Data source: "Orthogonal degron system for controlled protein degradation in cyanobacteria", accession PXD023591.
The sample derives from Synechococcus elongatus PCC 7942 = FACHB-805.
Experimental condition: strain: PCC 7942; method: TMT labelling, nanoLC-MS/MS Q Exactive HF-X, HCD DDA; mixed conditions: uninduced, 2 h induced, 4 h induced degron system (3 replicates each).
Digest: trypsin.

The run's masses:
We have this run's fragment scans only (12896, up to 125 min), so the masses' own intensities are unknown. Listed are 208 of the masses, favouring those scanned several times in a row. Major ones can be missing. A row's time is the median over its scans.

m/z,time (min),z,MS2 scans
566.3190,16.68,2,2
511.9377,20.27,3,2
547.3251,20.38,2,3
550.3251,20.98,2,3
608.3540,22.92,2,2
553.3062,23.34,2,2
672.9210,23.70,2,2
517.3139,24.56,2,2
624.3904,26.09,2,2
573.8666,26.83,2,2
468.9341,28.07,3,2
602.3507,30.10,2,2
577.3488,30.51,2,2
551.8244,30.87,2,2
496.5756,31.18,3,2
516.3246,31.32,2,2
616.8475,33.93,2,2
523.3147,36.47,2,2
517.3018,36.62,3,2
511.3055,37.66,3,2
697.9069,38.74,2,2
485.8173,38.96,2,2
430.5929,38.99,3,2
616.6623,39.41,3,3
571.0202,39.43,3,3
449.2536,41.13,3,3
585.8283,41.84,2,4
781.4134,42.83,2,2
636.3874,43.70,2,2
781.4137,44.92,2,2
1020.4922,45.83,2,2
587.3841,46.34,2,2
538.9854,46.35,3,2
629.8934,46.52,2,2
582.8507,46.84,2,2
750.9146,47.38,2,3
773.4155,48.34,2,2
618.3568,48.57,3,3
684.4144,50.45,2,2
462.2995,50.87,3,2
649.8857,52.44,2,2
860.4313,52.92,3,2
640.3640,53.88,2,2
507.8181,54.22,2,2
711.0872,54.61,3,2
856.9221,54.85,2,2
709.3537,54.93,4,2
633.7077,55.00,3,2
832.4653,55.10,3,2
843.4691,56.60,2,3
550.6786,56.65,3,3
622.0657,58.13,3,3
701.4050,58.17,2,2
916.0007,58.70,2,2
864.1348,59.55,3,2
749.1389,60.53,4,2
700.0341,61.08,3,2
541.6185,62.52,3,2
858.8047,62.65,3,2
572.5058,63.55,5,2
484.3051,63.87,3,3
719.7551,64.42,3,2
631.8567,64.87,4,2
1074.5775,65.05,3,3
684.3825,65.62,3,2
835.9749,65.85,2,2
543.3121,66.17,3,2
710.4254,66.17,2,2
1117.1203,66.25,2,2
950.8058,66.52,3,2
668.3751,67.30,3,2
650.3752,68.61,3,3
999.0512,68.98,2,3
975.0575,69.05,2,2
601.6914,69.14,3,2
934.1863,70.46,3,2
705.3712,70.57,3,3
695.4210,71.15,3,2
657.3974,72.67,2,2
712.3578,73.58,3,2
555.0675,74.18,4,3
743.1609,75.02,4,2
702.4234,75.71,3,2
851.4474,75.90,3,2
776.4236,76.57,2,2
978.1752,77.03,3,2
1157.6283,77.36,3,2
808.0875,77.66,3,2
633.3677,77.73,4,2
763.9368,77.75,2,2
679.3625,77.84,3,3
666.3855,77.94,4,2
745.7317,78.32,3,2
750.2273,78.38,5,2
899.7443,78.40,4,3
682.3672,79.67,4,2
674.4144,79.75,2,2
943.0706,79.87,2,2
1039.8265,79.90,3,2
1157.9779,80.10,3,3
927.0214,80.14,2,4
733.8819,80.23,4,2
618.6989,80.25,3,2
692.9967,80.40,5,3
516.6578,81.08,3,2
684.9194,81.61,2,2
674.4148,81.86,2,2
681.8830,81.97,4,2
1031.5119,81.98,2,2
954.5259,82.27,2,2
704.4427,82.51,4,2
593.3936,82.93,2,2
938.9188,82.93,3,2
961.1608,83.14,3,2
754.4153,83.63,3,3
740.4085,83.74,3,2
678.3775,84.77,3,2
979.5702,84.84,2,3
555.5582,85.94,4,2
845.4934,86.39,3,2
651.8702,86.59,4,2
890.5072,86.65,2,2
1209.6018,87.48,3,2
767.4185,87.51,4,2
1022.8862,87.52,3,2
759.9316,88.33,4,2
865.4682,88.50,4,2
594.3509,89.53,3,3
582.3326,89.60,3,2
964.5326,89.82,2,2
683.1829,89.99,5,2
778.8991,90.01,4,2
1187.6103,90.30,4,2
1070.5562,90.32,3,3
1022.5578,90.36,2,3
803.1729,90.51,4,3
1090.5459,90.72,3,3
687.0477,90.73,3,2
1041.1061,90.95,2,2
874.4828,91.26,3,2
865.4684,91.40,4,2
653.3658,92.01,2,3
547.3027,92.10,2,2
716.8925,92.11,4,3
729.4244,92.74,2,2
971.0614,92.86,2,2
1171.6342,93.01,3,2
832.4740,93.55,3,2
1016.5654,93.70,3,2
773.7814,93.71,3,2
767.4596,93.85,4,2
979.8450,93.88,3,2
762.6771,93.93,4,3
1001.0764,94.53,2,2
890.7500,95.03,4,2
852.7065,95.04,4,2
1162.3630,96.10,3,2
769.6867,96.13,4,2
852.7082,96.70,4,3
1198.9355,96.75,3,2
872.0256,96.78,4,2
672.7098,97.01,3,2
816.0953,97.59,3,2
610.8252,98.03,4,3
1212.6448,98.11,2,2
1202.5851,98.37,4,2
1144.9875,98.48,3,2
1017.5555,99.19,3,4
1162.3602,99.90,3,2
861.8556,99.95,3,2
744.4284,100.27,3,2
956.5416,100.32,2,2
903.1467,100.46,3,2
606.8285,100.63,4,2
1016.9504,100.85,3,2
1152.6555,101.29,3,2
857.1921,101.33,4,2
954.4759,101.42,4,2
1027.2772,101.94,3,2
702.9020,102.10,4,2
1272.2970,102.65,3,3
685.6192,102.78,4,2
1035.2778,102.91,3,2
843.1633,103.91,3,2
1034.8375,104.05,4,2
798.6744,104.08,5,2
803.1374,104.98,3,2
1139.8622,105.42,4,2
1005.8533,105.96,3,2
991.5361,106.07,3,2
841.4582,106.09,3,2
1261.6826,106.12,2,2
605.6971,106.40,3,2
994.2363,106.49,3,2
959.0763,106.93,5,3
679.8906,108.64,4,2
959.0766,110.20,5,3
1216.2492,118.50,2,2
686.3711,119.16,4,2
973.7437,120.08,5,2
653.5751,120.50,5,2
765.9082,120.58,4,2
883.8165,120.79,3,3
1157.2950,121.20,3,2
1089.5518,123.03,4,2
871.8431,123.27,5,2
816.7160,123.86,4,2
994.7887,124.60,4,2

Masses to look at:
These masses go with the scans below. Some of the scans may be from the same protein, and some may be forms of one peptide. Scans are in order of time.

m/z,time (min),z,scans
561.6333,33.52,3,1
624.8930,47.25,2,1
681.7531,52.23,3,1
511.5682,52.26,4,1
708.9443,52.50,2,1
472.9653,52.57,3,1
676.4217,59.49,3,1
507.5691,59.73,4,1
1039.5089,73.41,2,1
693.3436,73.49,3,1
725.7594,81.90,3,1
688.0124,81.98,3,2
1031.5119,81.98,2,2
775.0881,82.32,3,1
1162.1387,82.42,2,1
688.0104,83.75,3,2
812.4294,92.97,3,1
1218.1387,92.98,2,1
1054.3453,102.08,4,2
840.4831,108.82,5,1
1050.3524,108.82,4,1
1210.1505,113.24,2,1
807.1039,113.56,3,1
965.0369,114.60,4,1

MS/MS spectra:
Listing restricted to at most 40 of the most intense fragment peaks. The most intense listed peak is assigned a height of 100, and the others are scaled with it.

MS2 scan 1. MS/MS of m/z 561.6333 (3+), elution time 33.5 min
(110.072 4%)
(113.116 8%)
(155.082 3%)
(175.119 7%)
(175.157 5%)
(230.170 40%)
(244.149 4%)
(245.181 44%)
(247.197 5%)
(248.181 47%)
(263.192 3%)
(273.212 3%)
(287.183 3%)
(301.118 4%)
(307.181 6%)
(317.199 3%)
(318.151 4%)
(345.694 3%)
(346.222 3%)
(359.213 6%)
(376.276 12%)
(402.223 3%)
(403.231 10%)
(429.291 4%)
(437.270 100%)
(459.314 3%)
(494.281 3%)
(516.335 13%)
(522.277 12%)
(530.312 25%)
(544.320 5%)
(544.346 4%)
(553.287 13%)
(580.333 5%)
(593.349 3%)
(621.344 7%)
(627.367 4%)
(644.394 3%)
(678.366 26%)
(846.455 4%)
Match: (+229.16)-EYVGPAEQGM(+15.99)K(+229.16), 0.99
Peak identities: whole tag = 230.170; b1 = 359.213; y1 = 376.276; y2-CH4SO = 459.314; a2 = 494.281; y3-CH4SO = 516.335; b2 = 522.277; y3 = 580.333; a3 = 593.349; b3 = 621.344; y4-CH4SO = 644.394; b4 = 678.366; b6 = 846.455

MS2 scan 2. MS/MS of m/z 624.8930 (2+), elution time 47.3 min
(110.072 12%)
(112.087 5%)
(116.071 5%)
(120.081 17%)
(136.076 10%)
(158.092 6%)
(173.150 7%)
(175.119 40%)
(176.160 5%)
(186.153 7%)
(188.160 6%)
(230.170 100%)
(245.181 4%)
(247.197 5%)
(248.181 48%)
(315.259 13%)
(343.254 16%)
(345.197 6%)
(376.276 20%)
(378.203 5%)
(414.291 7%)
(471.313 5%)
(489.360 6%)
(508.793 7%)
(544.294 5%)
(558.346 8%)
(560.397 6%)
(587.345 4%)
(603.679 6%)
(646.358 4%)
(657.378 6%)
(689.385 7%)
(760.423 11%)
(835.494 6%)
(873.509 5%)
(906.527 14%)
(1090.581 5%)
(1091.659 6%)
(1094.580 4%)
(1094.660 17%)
Match: (+229.16)-IAGSMAIK(+229.16), 0.99
Peak identities: whole tag = 230.170; a1 = 315.259; b1 = 343.254; y1 = 376.276; b2 = 414.291; b3 = 471.313; y2 = 489.360; b4 = 558.346; y3 = 560.397; b5 = 689.385; b6 = 760.423; y6 = 835.494; b7 = 873.509; y7 = 906.527

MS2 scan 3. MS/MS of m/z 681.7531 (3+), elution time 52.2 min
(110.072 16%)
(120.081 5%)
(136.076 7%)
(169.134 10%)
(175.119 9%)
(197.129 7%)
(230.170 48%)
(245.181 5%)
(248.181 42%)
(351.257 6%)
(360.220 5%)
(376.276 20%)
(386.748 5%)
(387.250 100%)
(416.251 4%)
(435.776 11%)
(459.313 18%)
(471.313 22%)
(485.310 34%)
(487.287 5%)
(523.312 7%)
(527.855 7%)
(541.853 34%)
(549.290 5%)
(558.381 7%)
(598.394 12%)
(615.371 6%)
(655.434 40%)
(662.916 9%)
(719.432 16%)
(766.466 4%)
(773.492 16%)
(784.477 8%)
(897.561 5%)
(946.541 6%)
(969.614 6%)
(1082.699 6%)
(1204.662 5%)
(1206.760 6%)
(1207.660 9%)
Match: (+229.16)-K(+229.16)ADPVLLEPVM(+15.99)K(+229.16), 0.99
Peak identities: internal PV-CO = 169.134; internal PV = 197.129; whole tag = 230.170; y4++ = 360.220; y1 = 376.276; b3++ = 387.250; b4++ = 435.776; y2-CH4SO = 459.313; b5++ = 485.310; y2 = 523.312; b6++ = 541.853; y3-CH4SO = 558.381; b7++ = 598.394; y4-CH4SO = 655.434; b8++ = 662.916; y4 = 719.432; b3 = 773.492; y5-CH4SO = 784.477; y6-CH4SO = 897.561; b5 = 969.614; b6 = 1082.699; y9-CH4SO = 1206.760

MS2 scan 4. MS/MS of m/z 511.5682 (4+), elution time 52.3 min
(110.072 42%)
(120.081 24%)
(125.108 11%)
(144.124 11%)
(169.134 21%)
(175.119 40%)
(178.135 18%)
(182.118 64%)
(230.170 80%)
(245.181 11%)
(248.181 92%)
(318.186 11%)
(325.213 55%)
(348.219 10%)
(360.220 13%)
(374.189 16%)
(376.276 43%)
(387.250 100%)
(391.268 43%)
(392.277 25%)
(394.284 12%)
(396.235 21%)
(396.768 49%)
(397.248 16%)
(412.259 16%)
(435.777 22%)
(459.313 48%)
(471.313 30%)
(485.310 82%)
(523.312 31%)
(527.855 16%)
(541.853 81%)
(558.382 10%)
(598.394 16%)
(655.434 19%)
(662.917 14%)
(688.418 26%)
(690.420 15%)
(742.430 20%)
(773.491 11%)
Same neutral mass as scan 3, in a different charge state and at about the same time. Recurring here: that scan's b4++, b5++, b6++, b7++, b8++, y1, y2 and y4++.
Match: (+229.16)-K(+229.16)ADPVLLEPVM(+15.99)K(+229.16), 0.99
Peak identities: whole tag = 230.170; y4++ = 360.220; y1 = 376.276; b3++ = 387.250; b4++ = 435.777; y2-CH4SO = 459.313; b5++ = 485.310; y2 = 523.312; b6++ = 541.853; y3-CH4SO = 558.382; b7++ = 598.394; y4-CH4SO = 655.434; b8++ = 662.917; b3 = 773.491

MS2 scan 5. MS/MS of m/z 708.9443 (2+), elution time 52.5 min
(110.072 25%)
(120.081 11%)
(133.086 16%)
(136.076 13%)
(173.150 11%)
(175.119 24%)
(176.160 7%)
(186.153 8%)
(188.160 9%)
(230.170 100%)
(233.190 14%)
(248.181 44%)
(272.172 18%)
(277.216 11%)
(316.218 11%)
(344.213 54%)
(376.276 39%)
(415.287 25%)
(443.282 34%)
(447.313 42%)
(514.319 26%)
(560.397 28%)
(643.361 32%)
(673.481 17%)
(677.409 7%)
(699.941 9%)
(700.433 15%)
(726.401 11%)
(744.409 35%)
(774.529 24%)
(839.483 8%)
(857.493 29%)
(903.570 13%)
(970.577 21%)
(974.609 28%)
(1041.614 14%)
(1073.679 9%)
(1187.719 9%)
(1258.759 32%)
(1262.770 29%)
Match: (+229.16)-NVAETIIAK(+229.16), 0.99
Peak identities: whole tag = 230.170; a1 = 316.218; b1 = 344.213; y1 = 376.276; a2 = 415.287; b2 = 443.282; y2 = 447.313; b3 = 514.319; y3 = 560.397; b4 = 643.361; y4 = 673.481; parent-H2O++ = 699.941; parent-NH3++ = 700.433; b5-H2O = 726.401; b5 = 744.409; y5 = 774.529; b6-H2O = 839.483; b6 = 857.493; y6 = 903.570; b7 = 970.577; y7 = 974.609; b8 = 1041.614; y8 = 1073.679

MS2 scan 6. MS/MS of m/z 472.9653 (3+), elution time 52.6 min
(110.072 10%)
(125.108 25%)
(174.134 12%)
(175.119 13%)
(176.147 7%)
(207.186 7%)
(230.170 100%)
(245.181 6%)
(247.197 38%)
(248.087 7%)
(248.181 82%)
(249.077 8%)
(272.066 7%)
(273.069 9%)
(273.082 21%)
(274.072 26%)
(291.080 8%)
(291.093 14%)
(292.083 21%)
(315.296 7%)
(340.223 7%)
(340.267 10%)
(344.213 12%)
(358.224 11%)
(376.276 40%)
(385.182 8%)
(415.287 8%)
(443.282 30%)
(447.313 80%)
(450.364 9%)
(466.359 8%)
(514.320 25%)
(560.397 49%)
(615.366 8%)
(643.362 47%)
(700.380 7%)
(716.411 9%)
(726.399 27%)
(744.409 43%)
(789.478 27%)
Same neutral mass as scan 5, in a different charge state and at about the same time. Shared peaks include scan 5's b1, b2, b3, b4, b5, y1, y2 and y3.
Match: (+229.16)-NVAETIIAK(+229.16), 0.99
Peak identities: whole tag = 230.170; b1 = 344.213; y1 = 376.276; a2 = 415.287; b2 = 443.282; y2 = 447.313; b3 = 514.320; y3 = 560.397; a4 = 615.366; b4 = 643.362; a5 = 716.411; b5-H2O = 726.399; b5 = 744.409

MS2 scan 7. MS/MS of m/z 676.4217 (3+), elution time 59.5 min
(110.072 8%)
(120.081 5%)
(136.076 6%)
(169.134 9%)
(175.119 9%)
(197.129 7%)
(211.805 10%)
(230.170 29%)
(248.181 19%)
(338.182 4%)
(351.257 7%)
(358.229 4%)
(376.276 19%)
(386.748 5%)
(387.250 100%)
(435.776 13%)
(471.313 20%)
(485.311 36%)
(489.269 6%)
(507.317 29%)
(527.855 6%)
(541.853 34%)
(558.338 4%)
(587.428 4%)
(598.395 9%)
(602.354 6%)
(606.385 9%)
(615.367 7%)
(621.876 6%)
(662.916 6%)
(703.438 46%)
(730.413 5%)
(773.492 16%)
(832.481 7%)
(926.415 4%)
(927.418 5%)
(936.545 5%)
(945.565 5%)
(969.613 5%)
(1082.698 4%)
Against scan 3, the neutral mass is about 15.99 Da lighter. Shared peaks include scan 3's b4++, b5, b5++, b6, b6++, b7++, b8++ and y1. Moved by the same mass: scan 3's y2 to 507.317, y4 to 703.438.
Match: (+229.16)-K(+229.16)ADPVLLEPVMK(+229.16), 0.99
Peak identities: internal PV-CO = 169.134; internal PV = 197.129; whole tag = 230.170; y1 = 376.276; b3++ = 387.250; b4++ = 435.776; b5++ = 485.311; y2 = 507.317; b6++ = 541.853; b1 = 587.428; b7++ = 598.395; y3 = 606.385; b8++ = 662.916; y4 = 703.438; b3 = 773.492; y5 = 832.481; y6 = 945.565; b5 = 969.613; b6 = 1082.698

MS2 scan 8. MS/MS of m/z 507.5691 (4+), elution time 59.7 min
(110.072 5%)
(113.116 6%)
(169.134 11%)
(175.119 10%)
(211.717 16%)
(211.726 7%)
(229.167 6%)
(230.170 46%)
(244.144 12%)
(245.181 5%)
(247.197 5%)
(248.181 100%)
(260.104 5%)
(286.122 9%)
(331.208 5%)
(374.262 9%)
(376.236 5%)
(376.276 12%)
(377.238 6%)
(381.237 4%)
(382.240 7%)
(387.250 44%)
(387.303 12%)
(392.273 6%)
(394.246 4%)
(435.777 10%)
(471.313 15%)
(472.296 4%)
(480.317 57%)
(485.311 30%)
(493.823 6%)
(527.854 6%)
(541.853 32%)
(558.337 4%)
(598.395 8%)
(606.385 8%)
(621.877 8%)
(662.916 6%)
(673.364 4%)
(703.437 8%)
The same neutral mass as scan 7, at another charge and at about the same time. Shared peaks include that scan's b4++, b5++, b6++, b7++, b8++, y1, y3 and y4.
Match: (+229.16)-K(+229.16)ADPVLLEPVMK(+229.16), 0.99
Peak identities: whole tag = 230.170; y1 = 376.276; b3++ = 387.250; b4++ = 435.777; b5++ = 485.311; b6++ = 541.853; b7++ = 598.395; y3 = 606.385; b8++ = 662.916; y4 = 703.437

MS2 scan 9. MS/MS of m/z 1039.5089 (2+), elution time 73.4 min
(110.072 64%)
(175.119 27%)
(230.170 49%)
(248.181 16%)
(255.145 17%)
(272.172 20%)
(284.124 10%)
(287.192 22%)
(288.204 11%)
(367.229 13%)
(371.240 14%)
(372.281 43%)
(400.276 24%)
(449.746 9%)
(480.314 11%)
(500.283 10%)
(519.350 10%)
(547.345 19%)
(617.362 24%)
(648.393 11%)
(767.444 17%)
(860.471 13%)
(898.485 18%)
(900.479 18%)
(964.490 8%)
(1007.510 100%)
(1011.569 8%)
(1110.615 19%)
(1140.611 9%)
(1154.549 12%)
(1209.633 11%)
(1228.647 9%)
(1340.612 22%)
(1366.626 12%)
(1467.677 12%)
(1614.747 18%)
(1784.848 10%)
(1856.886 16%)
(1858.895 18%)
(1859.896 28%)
Match: (+229.16)-GIFTM(+15.99)EFSQYEEVPR, 0.99
Peak identities: y1 = 175.119; whole tag = 230.170; y2-NH3 = 255.145; y2 = 272.172; b1 = 287.192; y3 = 371.240; a2 = 372.281; b2 = 400.276; y4 = 500.283; a3 = 519.350; b3 = 547.345; b4 = 648.393; b6-CH4SO = 860.471; parent-CH4SO++ = 1007.510; y9 = 1154.549; y11-CH4SO = 1366.626; y12-CH4SO = 1467.677; y13-CH4SO = 1614.747
Apparently also in the isolation window: (+229.16)-HLMGVMIESHLVEGNQPIPADLSELR/3 at m/z 1038.88, with y2 = 288.204; b2 = 480.314; y5 = 617.362; b5 = 767.444; b6 = 898.485; y8 = 900.479; b7 = 1011.569; y10 = 1110.615; b8 = 1140.611

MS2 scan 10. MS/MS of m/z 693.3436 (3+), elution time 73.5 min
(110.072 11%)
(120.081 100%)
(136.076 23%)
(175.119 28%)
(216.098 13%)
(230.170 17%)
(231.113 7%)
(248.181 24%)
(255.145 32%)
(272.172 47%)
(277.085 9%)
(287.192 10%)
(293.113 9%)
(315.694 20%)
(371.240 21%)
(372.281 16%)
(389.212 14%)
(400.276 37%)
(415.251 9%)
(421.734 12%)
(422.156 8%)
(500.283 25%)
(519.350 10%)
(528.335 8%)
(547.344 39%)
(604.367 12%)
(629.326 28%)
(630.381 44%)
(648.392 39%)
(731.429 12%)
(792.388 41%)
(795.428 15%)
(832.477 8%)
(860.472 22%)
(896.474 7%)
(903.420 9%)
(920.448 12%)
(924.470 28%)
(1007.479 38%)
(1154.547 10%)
Same neutral mass as scan 9, at another charge and at about the same time. Recurring here: scan 9's b2, b3, b4, y1, y2, y3, y4 and y9.
Match: (+229.16)-GIFTM(+15.99)EFSQYEEVPR, 0.99
Peak identities: imm. F = 120.081; imm. Y = 136.076; y1 = 175.119; internal SQ = 216.098; whole tag = 230.170; y2-NH3 = 255.145; y2 = 272.172; internal M(+15.99)E = 277.085; b1 = 287.192; internal YE = 293.113; y3 = 371.240; a2 = 372.281; b2 = 400.276; internal YEE = 422.156; y4 = 500.283; a3 = 519.350; b3 = 547.344; y5 = 629.326; b4-H2O = 630.381; b4 = 648.392; b5-CH4SO = 731.429; y6 = 792.388; b5 = 795.428; b6-CH4SO = 860.472; a6 = 896.474; y7-NH3 = 903.420; y7 = 920.448; b6 = 924.470; y8 = 1007.479; y9 = 1154.547

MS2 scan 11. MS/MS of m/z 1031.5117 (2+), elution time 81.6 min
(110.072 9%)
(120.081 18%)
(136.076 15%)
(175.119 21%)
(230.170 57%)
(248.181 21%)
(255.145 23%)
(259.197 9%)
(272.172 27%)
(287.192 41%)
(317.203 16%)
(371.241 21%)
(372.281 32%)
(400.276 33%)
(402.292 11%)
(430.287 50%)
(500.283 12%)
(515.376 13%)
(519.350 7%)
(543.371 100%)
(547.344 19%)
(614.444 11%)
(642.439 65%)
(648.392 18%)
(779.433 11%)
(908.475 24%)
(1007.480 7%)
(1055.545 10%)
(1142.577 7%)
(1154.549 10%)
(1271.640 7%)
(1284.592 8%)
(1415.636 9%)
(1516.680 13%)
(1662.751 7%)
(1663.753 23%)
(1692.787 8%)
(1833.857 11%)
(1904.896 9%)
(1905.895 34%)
Against scan 9, the neutral mass is about 15.99 Da lighter. Shared peaks include scan 9's b2, b3, b4, y1, y2, y3, y4 and y9.
Match: (+229.16)-GIFTMEFSQYEEVPR, 0.99
Peak identities: imm. F = 120.081; imm. Y = 136.076; y1 = 175.119; whole tag = 230.170; y2-NH3 = 255.145; a1 = 259.197; y2 = 272.172; b1 = 287.192; y3 = 371.241; a2 = 372.281; b2 = 400.276; y4 = 500.283; a3 = 519.350; b3 = 547.344; b4 = 648.392; b5 = 779.433; b6 = 908.475; y8 = 1007.480; b7 = 1055.545; b8 = 1142.577; y9 = 1154.549; y13 = 1662.751

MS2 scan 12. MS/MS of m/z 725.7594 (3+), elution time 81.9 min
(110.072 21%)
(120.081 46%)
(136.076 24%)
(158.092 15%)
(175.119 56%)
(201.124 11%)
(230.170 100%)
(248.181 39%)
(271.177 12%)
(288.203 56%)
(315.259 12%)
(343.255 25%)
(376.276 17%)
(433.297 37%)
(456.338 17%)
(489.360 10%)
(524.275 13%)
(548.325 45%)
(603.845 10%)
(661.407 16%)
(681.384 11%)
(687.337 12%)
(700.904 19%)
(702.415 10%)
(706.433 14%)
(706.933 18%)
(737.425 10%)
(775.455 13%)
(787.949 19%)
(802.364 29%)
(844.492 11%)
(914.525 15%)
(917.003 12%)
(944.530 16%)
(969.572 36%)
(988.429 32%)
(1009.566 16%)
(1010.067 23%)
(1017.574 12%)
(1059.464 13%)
Match: (+229.16)-LIFGDRFQPGLTLAELR, 0.99
Peak identities: imm. F = 120.081; y1-NH3 = 158.092; y1 = 175.119; whole tag = 230.170; y2-NH3 = 271.177; y2 = 288.203; a1 = 315.259; b1 = 343.255; b2 = 456.338; b8++ = 603.845; y12++ = 700.904; y6 = 702.415; b11++ = 737.425; b5 = 775.455; b12++ = 787.949; b13++ = 844.492; b6-NH3 = 914.525; y16++ = 917.003; b15++ = 944.530; y9 = 969.572

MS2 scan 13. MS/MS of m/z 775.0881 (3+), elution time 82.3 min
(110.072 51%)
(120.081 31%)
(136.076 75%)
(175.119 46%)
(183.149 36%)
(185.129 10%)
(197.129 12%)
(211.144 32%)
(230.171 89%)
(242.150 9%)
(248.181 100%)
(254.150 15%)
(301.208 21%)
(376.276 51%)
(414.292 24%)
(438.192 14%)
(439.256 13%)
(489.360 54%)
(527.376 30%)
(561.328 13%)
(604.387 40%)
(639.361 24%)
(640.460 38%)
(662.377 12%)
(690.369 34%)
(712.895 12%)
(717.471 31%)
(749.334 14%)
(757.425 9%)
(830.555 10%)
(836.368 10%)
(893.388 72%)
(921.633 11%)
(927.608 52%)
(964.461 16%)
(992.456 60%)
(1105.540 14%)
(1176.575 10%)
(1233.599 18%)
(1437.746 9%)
Match: (+229.16)-ETC(+57.02)ESGVLAGYPLIDIK(+229.16), 0.99
Peak identities: imm. Y = 136.076; internal PL-CO = 183.149; internal LA = 185.129; internal PL = 211.144; whole tag = 230.171; internal LAG = 242.150; y1 = 376.276; internal PLID = 439.256; y2 = 489.360; y3 = 604.387; y4 = 717.471; b4 = 749.334; y5 = 830.555; b5 = 836.368; b6 = 893.388; y6 = 927.608; a7 = 964.461; b7 = 992.456; b8 = 1105.540; b9 = 1176.575; b10 = 1233.599

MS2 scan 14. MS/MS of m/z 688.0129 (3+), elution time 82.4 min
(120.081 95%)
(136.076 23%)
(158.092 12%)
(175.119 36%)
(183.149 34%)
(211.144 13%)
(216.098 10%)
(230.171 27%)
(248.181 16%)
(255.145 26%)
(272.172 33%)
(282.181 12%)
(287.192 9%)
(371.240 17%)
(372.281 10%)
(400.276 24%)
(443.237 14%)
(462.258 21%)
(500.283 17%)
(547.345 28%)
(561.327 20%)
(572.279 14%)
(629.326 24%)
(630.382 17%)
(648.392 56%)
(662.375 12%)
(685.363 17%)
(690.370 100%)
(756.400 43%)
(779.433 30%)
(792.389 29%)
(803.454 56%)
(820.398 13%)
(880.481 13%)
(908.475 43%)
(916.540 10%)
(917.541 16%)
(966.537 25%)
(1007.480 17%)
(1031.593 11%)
Same neutral mass as scan 11, in a different charge state. Shared peaks include scan 11's b4, b5, b6, y1, y2, y3, y4 and y8.
Match: (+229.16)-GIFTMEFSQYEEVPR, 0.99
Peak identities: imm. F = 120.081; imm. Y = 136.076; y1-NH3 = 158.092; y1 = 175.119; internal SQ = 216.098; whole tag = 230.171; y2-NH3 = 255.145; y2 = 272.172; b1 = 287.192; y3 = 371.240; a2 = 372.281; b2 = 400.276; y4 = 500.283; b3 = 547.345; y5 = 629.326; b4-H2O = 630.382; b4 = 648.392; b5 = 779.433; y6 = 792.389; a6 = 880.481; b6 = 908.475; y8 = 1007.480
Apparently also in the isolation window: (+229.16)-MTVELINPIAIEQGM(+15.99)R/3 at m/z 687.38, with b2 = 462.258; b3 = 561.327; b4 = 690.370; b5 = 803.454; y7 = 820.398; b6 = 916.540

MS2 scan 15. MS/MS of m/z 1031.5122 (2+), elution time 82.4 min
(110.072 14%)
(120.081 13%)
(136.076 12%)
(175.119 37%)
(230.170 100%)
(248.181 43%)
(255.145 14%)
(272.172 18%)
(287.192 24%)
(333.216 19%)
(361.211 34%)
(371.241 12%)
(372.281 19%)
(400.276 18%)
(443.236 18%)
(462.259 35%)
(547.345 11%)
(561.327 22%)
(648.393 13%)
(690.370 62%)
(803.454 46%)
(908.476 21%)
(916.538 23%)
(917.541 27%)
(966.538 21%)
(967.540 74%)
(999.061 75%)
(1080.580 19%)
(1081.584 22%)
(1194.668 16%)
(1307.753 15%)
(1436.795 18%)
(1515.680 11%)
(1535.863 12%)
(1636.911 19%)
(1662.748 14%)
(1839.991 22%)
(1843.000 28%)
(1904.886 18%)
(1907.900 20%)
The same precursor as scan 11. The peaks in common include scan 11's b2, b3, b4, b6, y1, y2, y3 and y13.
Match: (+229.16)-GIFTMEFSQYEEVPR, 0.99
Peak identities: imm. F = 120.081; imm. Y = 136.076; y1 = 175.119; whole tag = 230.170; y2-NH3 = 255.145; y2 = 272.172; b1 = 287.192; y3 = 371.241; a2 = 372.281; b2 = 400.276; b3 = 547.345; b4 = 648.393; b6 = 908.476; y12 = 1515.680; y13 = 1662.748
Apparently also in the isolation window: (+229.16)-MTVELINPIAIEQGM(+15.99)R/2 at m/z 1030.56, with b2 = 462.259; b3 = 561.327; b4 = 690.370; b5 = 803.454; b6 = 916.538

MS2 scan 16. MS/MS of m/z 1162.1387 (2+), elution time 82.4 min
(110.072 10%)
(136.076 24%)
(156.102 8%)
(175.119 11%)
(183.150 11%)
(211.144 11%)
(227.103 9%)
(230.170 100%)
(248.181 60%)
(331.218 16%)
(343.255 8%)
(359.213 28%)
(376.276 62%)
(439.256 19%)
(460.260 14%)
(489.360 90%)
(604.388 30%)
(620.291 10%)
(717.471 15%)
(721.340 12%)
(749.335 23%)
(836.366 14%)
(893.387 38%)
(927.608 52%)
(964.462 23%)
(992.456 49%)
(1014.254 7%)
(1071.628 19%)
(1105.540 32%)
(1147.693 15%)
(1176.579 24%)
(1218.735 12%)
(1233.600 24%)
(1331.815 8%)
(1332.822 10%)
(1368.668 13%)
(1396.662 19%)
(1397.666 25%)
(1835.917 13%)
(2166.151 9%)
The same neutral mass as scan 13, in a different charge state and at about the same time. The peaks in common include scan 13's b8, b9, b10, y1, y2, y3, y4 and y6.
Match: (+229.16)-ETC(+57.02)ESGVLAGYPLIDIK(+229.16), 0.99
Peak identities: imm. Y = 136.076; internal PL-CO = 183.150; internal PL = 211.144; whole tag = 230.170; a1 = 331.218; b1 = 359.213; y1 = 376.276; internal PLID = 439.256; b2 = 460.260; y2 = 489.360; y3 = 604.388; b3 = 620.291; y4 = 717.471; a4 = 721.340; b4 = 749.335; b5 = 836.366; b6 = 893.387; y6 = 927.608; a7 = 964.462; b7 = 992.456; b8 = 1105.540; y8 = 1147.693; b9 = 1176.579; y9 = 1218.735; b10 = 1233.600; y10 = 1331.815; y10 isotope = 1332.822; a11 = 1368.668; b11 = 1396.662; b11 isotope = 1397.666

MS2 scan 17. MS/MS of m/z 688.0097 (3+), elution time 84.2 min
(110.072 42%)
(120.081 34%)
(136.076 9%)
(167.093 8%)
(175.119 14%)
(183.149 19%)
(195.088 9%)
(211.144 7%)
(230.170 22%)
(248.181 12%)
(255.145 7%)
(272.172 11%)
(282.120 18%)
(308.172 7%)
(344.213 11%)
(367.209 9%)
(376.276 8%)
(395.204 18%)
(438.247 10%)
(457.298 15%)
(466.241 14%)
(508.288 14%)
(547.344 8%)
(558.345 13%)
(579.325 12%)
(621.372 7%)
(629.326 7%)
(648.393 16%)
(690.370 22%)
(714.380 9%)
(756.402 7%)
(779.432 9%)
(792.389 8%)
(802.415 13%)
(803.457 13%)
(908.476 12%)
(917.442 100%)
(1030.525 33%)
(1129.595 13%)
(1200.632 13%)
The same neutral mass as scan 11, at another charge, but 3 min later. Shared peaks include scan 11's b3, b4, b5, b6, y1 and y2.
Match: (+229.16)-GIFTMEFSQYEEVPR, 0.99
Peak identities: imm. F = 120.081; imm. Y = 136.076; y1 = 175.119; whole tag = 230.170; y2-NH3 = 255.145; y2 = 272.172; b3 = 547.344; y5 = 629.326; b4 = 648.393; b5 = 779.432; y6 = 792.389; b6 = 908.476

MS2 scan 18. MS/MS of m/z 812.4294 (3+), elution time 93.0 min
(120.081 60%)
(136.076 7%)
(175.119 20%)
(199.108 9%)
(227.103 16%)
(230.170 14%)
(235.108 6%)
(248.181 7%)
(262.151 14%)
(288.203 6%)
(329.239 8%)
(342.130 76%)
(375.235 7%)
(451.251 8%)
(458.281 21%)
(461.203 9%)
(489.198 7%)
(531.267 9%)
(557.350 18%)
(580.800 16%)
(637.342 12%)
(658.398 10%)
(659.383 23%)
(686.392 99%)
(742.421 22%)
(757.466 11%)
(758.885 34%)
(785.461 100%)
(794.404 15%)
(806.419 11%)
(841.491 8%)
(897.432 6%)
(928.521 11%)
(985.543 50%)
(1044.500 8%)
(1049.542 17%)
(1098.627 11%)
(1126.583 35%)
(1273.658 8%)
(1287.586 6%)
Match: (+229.16)-VEVEVPEDFLGSVM(+15.99)GNLISR, 0.99
Peak identities: imm. F = 120.081; y1 = 175.119; internal PE-CO = 199.108; internal PE = 227.103; whole tag = 230.170; y2 = 262.151; b1 = 329.239; internal PED = 342.130; y3 = 375.235; b2 = 458.281; internal PEDF = 489.198; b3 = 557.350; a4 = 658.398; y6 = 659.383; b4 = 686.392; y7-CH4SO = 742.421; a5 = 757.466; b5 = 785.461; y7 = 806.419; y8-CH4SO = 841.491; y9-CH4SO = 928.521; y10-CH4SO = 985.543; y10 = 1049.542; y11-CH4SO = 1098.627; b8 = 1126.583; b9 = 1273.658

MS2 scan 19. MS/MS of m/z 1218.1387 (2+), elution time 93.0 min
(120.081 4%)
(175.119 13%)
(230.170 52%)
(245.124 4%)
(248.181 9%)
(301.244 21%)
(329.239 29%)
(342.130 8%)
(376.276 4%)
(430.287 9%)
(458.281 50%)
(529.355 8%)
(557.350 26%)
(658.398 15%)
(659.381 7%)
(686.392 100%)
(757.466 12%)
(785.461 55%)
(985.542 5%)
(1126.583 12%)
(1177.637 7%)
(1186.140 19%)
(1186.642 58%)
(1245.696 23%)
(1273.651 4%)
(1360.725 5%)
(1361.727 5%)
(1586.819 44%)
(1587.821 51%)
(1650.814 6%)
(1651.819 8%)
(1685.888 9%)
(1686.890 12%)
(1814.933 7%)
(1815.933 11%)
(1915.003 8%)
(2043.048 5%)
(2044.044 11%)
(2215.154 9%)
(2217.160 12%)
The same neutral mass as scan 18, in a different charge state and at about the same time. The peaks in common include that scan's b2, b3, b4, b5, b8, b9, y1 and y6.
Match: (+229.16)-VEVEVPEDFLGSVM(+15.99)GNLISR, 0.90
Peak identities: imm. F = 120.081; y1 = 175.119; whole tag = 230.170; y2-NH3 = 245.124; a1 = 301.244; b1 = 329.239; internal PED = 342.130; a2 = 430.287; b2 = 458.281; a3 = 529.355; b3 = 557.350; a4 = 658.398; y6 = 659.381; b4 = 686.392; a5 = 757.466; b5 = 785.461; y10-CH4SO = 985.542; b8 = 1126.583; parent-CH4SO++ = 1186.140; y12-CH4SO = 1245.696; b9 = 1273.651; y13-CH4SO = 1360.725; y13-CH4SO isotope = 1361.727; y15-CH4SO = 1586.819; y15-CH4SO isotope = 1587.821; y15 = 1650.814; y15 isotope = 1651.819; y16-CH4SO = 1685.888; y16-CH4SO isotope = 1686.890; y17-CH4SO = 1814.933; y17-CH4SO isotope = 1815.933; b17-H2O = 2043.048; b17-H2O isotope = 2044.044

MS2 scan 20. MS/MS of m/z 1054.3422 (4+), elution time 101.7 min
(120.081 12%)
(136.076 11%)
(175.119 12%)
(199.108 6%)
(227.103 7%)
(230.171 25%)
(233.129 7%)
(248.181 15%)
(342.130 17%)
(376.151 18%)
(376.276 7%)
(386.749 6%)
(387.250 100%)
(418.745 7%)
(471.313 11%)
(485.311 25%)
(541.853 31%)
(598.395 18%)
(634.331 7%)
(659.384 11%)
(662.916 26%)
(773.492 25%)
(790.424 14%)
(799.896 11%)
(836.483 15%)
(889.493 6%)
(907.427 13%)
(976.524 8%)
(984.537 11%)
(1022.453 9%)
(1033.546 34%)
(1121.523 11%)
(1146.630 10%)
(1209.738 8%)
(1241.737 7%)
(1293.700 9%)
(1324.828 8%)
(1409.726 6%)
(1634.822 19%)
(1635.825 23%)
Against scan 4, this peptide measures about 2171.10 Da heavier. Shared peaks include that scan's b3, b3++, b5++, b6++, b7++ and b8++.
Match: (+229.16)-K(+229.16)ADPVLLEPVM(+15.99)K(+229.16)VEVEVPEDFLGSVMGNLISR, 0.90
Peak identities: imm. F = 120.081; y1 = 175.119; internal EP-CO = 199.108; internal EP = 227.103; whole tag = 230.171; internal PED = 342.130; b3++ = 387.250; b5++ = 485.311; b6++ = 541.853; b7++ = 598.395; y6 = 659.384; b8++ = 662.916; b3 = 773.492; y7 = 790.424; y8 = 889.493; y9 = 976.524; y10 = 1033.546; y11 = 1146.630; y12 = 1293.700; b8 = 1324.828; y15 = 1634.822; y15 isotope = 1635.825

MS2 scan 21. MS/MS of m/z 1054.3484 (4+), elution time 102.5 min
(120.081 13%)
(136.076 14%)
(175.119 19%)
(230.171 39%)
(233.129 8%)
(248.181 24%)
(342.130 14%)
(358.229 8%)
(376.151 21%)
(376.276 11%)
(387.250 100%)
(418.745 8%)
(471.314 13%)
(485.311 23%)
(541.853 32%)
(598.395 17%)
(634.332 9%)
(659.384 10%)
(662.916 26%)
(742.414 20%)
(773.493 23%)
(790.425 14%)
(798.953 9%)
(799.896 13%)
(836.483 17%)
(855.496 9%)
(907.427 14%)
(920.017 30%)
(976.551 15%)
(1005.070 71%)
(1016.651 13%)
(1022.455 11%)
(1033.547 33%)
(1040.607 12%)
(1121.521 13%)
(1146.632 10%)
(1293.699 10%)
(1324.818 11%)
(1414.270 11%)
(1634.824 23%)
Same precursor as scan 20. Recurring here: that scan's b8++, y1, y6, y7, y10, y11, y12 and y15.
Match: (+229.16)-K(+229.16)ADPVLLEPVM(+15.99)K(+229.16)VEVEVPEDFLGSVMGNLISR, 0.90
Peak identities: imm. F = 120.081; y1 = 175.119; whole tag = 230.171; internal PED = 342.130; b3++ = 387.250; b5++ = 485.311; b6++ = 541.853; b7++ = 598.395; y6 = 659.384; b8++ = 662.916; b3 = 773.493; y7 = 790.425; y10 = 1033.547; y11 = 1146.632; y12 = 1293.699; b8 = 1324.818; y15 = 1634.824

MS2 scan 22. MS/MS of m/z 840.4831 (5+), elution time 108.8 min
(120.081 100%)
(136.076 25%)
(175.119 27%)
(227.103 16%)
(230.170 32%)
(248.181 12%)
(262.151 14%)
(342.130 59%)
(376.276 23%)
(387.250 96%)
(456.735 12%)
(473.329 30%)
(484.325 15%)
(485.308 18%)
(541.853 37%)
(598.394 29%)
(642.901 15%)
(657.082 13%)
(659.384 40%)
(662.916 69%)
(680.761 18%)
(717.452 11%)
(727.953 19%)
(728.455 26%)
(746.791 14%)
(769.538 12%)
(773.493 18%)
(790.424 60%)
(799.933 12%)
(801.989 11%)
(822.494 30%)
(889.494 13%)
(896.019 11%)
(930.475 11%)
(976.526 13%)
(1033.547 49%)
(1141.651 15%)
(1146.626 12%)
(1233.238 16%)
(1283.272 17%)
Relative to scan 20, this peptide measures about 15.96 Da lighter. Shared peaks include scan 20's b8++, y1, y6, y7, y8, y9, y10 and y11.
Match: (+229.16)-K(+229.16)ADPVLLEPVMK(+229.16)VEVEVPEDFLGSVMGNLISR, 0.90
Peak identities: imm. F = 120.081; y1 = 175.119; internal EP = 227.103; whole tag = 230.170; y2 = 262.151; internal PED = 342.130; b3++ = 387.250; b5++ = 485.308; b6++ = 541.853; b7++ = 598.394; y6 = 659.384; b8++ = 662.916; b3 = 773.493; y7 = 790.424; b16+++ = 822.494; y8 = 889.494; y9 = 976.526; y10 = 1033.547; y11 = 1146.626; b16++ = 1233.238

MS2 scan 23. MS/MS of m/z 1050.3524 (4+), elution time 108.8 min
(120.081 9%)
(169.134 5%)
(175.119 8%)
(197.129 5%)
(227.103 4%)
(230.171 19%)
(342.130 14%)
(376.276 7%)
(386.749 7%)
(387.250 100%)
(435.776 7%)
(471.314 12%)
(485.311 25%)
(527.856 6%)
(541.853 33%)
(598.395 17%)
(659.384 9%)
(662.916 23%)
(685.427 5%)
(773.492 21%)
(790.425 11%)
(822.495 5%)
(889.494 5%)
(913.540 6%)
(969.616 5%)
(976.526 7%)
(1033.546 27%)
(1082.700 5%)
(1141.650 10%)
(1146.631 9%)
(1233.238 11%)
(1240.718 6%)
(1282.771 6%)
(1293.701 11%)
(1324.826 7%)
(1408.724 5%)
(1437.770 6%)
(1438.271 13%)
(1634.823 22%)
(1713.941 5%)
The same neutral mass as scan 22, at another charge and at about the same time. Shared peaks include that scan's b16+++, y1, y6, y7, y8, y9, y10 and y11.
Match: (+229.16)-K(+229.16)ADPVLLEPVMK(+229.16)VEVEVPEDFLGSVMGNLISR, 0.90
Peak identities: imm. F = 120.081; internal PV-CO = 169.134; y1 = 175.119; internal PV = 197.129; internal EP = 227.103; whole tag = 230.171; internal PED = 342.130; b3++ = 387.250; b4++ = 435.776; b5++ = 485.311; b6++ = 541.853; b7++ = 598.395; y6 = 659.384; b8++ = 662.916; internal PVMK(+229.16) = 685.427; b3 = 773.492; y7 = 790.425; b16+++ = 822.495; y8 = 889.494; internal PVMK(+229.16)VE = 913.540; b5 = 969.616; y9 = 976.526; y10 = 1033.546; b6 = 1082.700; y11 = 1146.631; b16++ = 1233.238; b17++ = 1282.771; y12 = 1293.701; b8 = 1324.826; y13 = 1408.724; y24++ = 1437.770; y24++ isotope = 1438.271; y15 = 1634.823

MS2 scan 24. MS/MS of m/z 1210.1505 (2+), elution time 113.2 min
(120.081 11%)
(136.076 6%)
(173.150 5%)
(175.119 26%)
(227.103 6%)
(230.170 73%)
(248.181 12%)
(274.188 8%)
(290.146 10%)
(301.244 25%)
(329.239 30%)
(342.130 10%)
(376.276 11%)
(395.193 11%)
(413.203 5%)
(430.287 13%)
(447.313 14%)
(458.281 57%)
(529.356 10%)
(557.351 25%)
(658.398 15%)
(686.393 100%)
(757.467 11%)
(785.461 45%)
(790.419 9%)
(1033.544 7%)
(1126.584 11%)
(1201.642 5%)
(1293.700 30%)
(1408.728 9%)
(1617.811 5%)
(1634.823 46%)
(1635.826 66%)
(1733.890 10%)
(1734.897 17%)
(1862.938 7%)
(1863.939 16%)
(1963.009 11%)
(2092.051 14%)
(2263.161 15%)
Against scan 19, the neutral mass is about 15.98 Da lighter. Recurring here: that scan's b1, b2, b3, b4, b5, b8 and y1. Moved by the same mass: scan 19's y15 to 1634.823.
Match: (+229.16)-VEVEVPEDFLGSVMGNLISR, 0.99
Peak identities: imm. F = 120.081; y1 = 175.119; internal PE = 227.103; whole tag = 230.170; a1 = 301.244; b1 = 329.239; internal PED = 342.130; a2 = 430.287; b2 = 458.281; a3 = 529.356; b3 = 557.351; a4 = 658.398; b4 = 686.393; a5 = 757.467; b5 = 785.461; y7 = 790.419; y10 = 1033.544; b8 = 1126.584; y12 = 1293.700; y13 = 1408.728; y15 = 1634.823; y15 isotope = 1635.826; y16 = 1733.890; y16 isotope = 1734.897; y17 = 1862.938; y17 isotope = 1863.939

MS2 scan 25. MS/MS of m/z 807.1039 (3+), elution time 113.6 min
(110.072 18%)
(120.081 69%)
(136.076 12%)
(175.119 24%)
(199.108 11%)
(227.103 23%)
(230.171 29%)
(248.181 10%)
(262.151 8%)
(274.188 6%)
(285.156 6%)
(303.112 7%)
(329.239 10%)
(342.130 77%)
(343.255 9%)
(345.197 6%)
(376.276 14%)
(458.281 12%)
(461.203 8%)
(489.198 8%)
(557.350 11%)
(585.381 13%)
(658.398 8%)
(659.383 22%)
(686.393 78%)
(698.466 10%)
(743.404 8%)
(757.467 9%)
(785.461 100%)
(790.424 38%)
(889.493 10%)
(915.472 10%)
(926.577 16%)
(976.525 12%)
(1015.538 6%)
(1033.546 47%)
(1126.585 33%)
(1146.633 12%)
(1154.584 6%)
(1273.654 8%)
The same neutral mass as scan 24, at another charge and at about the same time. The peaks in common include that scan's b2, b3, b4, b5, b8, y1, y7 and y10.
Match: (+229.16)-VEVEVPEDFLGSVMGNLISR, 0.90
Peak identities: imm. F = 120.081; y1 = 175.119; internal PE-CO = 199.108; internal PE = 227.103; whole tag = 230.171; y2 = 262.151; internal GNL = 285.156; internal MGN = 303.112; b1 = 329.239; internal PED = 342.130; b2 = 458.281; internal PEDF = 489.198; b3 = 557.350; a4 = 658.398; y6 = 659.383; b4 = 686.393; a5 = 757.467; b5 = 785.461; y7 = 790.424; y8 = 889.493; y9 = 976.525; y10-H2O = 1015.538; y10 = 1033.546; b8 = 1126.585; y11 = 1146.633; b9 = 1273.654

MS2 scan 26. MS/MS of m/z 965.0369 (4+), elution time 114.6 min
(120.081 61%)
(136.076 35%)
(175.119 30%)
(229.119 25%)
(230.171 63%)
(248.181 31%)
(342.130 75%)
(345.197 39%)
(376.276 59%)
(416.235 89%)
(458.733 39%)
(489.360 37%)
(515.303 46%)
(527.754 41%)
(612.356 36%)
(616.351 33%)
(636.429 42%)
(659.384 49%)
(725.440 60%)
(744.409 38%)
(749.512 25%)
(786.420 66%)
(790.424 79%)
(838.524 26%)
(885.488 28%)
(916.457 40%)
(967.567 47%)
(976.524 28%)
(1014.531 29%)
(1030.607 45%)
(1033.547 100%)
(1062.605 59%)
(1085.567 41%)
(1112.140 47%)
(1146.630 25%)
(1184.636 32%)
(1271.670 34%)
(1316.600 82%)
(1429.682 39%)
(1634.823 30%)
Against scan 20, the neutral mass is about 357.22 Da lighter. The peaks in common include that scan's y1, y6, y7, y9, y10, y11 and y15.
Match: (+229.16)-ADPVLLEPVM(+15.99)K(+229.16)VEVEVPEDFLGSVMGNLISR, 0.90
Peak identities: imm. F = 120.081; y1 = 175.119; internal VE = 229.119; whole tag = 230.171; internal PED = 342.130; b2 = 416.235; b4 = 612.356; y6 = 659.384; b5 = 725.440; y7 = 790.424; b6 = 838.524; b7 = 967.567; y9 = 976.524; y10 = 1033.547; b15++ = 1062.605; b16++ = 1112.140; y11 = 1146.630; y15 = 1634.823

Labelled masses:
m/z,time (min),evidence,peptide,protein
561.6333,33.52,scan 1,(+229.16)-EYVGPAEQGM(+15.99)K(+229.16),fusA
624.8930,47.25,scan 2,(+229.16)-IAGSMAIK(+229.16),fusA
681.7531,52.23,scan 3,(+229.16)-K(+229.16)ADPVLLEPVM(+15.99)K(+229.16),fusA
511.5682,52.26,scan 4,(+229.16)-K(+229.16)ADPVLLEPVM(+15.99)K(+229.16),fusA
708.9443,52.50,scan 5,(+229.16)-NVAETIIAK(+229.16),fusA
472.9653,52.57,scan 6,(+229.16)-NVAETIIAK(+229.16),fusA
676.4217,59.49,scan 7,(+229.16)-K(+229.16)ADPVLLEPVMK(+229.16),fusA
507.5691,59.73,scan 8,(+229.16)-K(+229.16)ADPVLLEPVMK(+229.16),fusA
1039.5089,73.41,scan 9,(+229.16)-GIFTM(+15.99)EFSQYEEVPR,fusA
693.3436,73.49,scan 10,(+229.16)-GIFTM(+15.99)EFSQYEEVPR,fusA
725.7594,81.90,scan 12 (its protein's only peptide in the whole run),(+229.16)-LIFGDRFQPGLTLAELR,EVE domain-containing protein (Q31PN6) (rests on one peptide)
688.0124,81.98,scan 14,(+229.16)-GIFTMEFSQYEEVPR,fusA
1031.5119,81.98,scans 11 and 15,(+229.16)-GIFTMEFSQYEEVPR,fusA
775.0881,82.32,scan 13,(+229.16)-ETC(+57.02)ESGVLAGYPLIDIK(+229.16),fusA
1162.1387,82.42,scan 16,(+229.16)-ETC(+57.02)ESGVLAGYPLIDIK(+229.16),fusA
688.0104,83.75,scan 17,(+229.16)-GIFTMEFSQYEEVPR,fusA
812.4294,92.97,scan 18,(+229.16)-VEVEVPEDFLGSVM(+15.99)GNLISR,fusA
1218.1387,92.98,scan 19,(+229.16)-VEVEVPEDFLGSVM(+15.99)GNLISR,fusA
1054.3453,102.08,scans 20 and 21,(+229.16)-K(+229.16)ADPVLLEPVM(+15.99)K(+229.16)VEVEVPEDFLGSVMGNLISR,fusA
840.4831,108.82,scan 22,(+229.16)-K(+229.16)ADPVLLEPVMK(+229.16)VEVEVPEDFLGSVMGNLISR,fusA
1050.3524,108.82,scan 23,(+229.16)-K(+229.16)ADPVLLEPVMK(+229.16)VEVEVPEDFLGSVMGNLISR,fusA
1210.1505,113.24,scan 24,(+229.16)-VEVEVPEDFLGSVMGNLISR,fusA
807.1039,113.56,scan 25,(+229.16)-VEVEVPEDFLGSVMGNLISR,fusA
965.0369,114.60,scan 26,(+229.16)-ADPVLLEPVM(+15.99)K(+229.16)VEVEVPEDFLGSVMGNLISR,fusA

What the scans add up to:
- Scans 1, 2, 3, 4, 5, 6, 7, 8, 9, 10, 11, 13, 14, 15, 16, 17, 18, 19, 20, 21, 22, 23, 24, 25 and 26: 9 peptides of Elongation factor G (fusA, Q31PV4). These scans cover residues 536-563, 583-590, 595-626 and 666-689 of its 694 residues.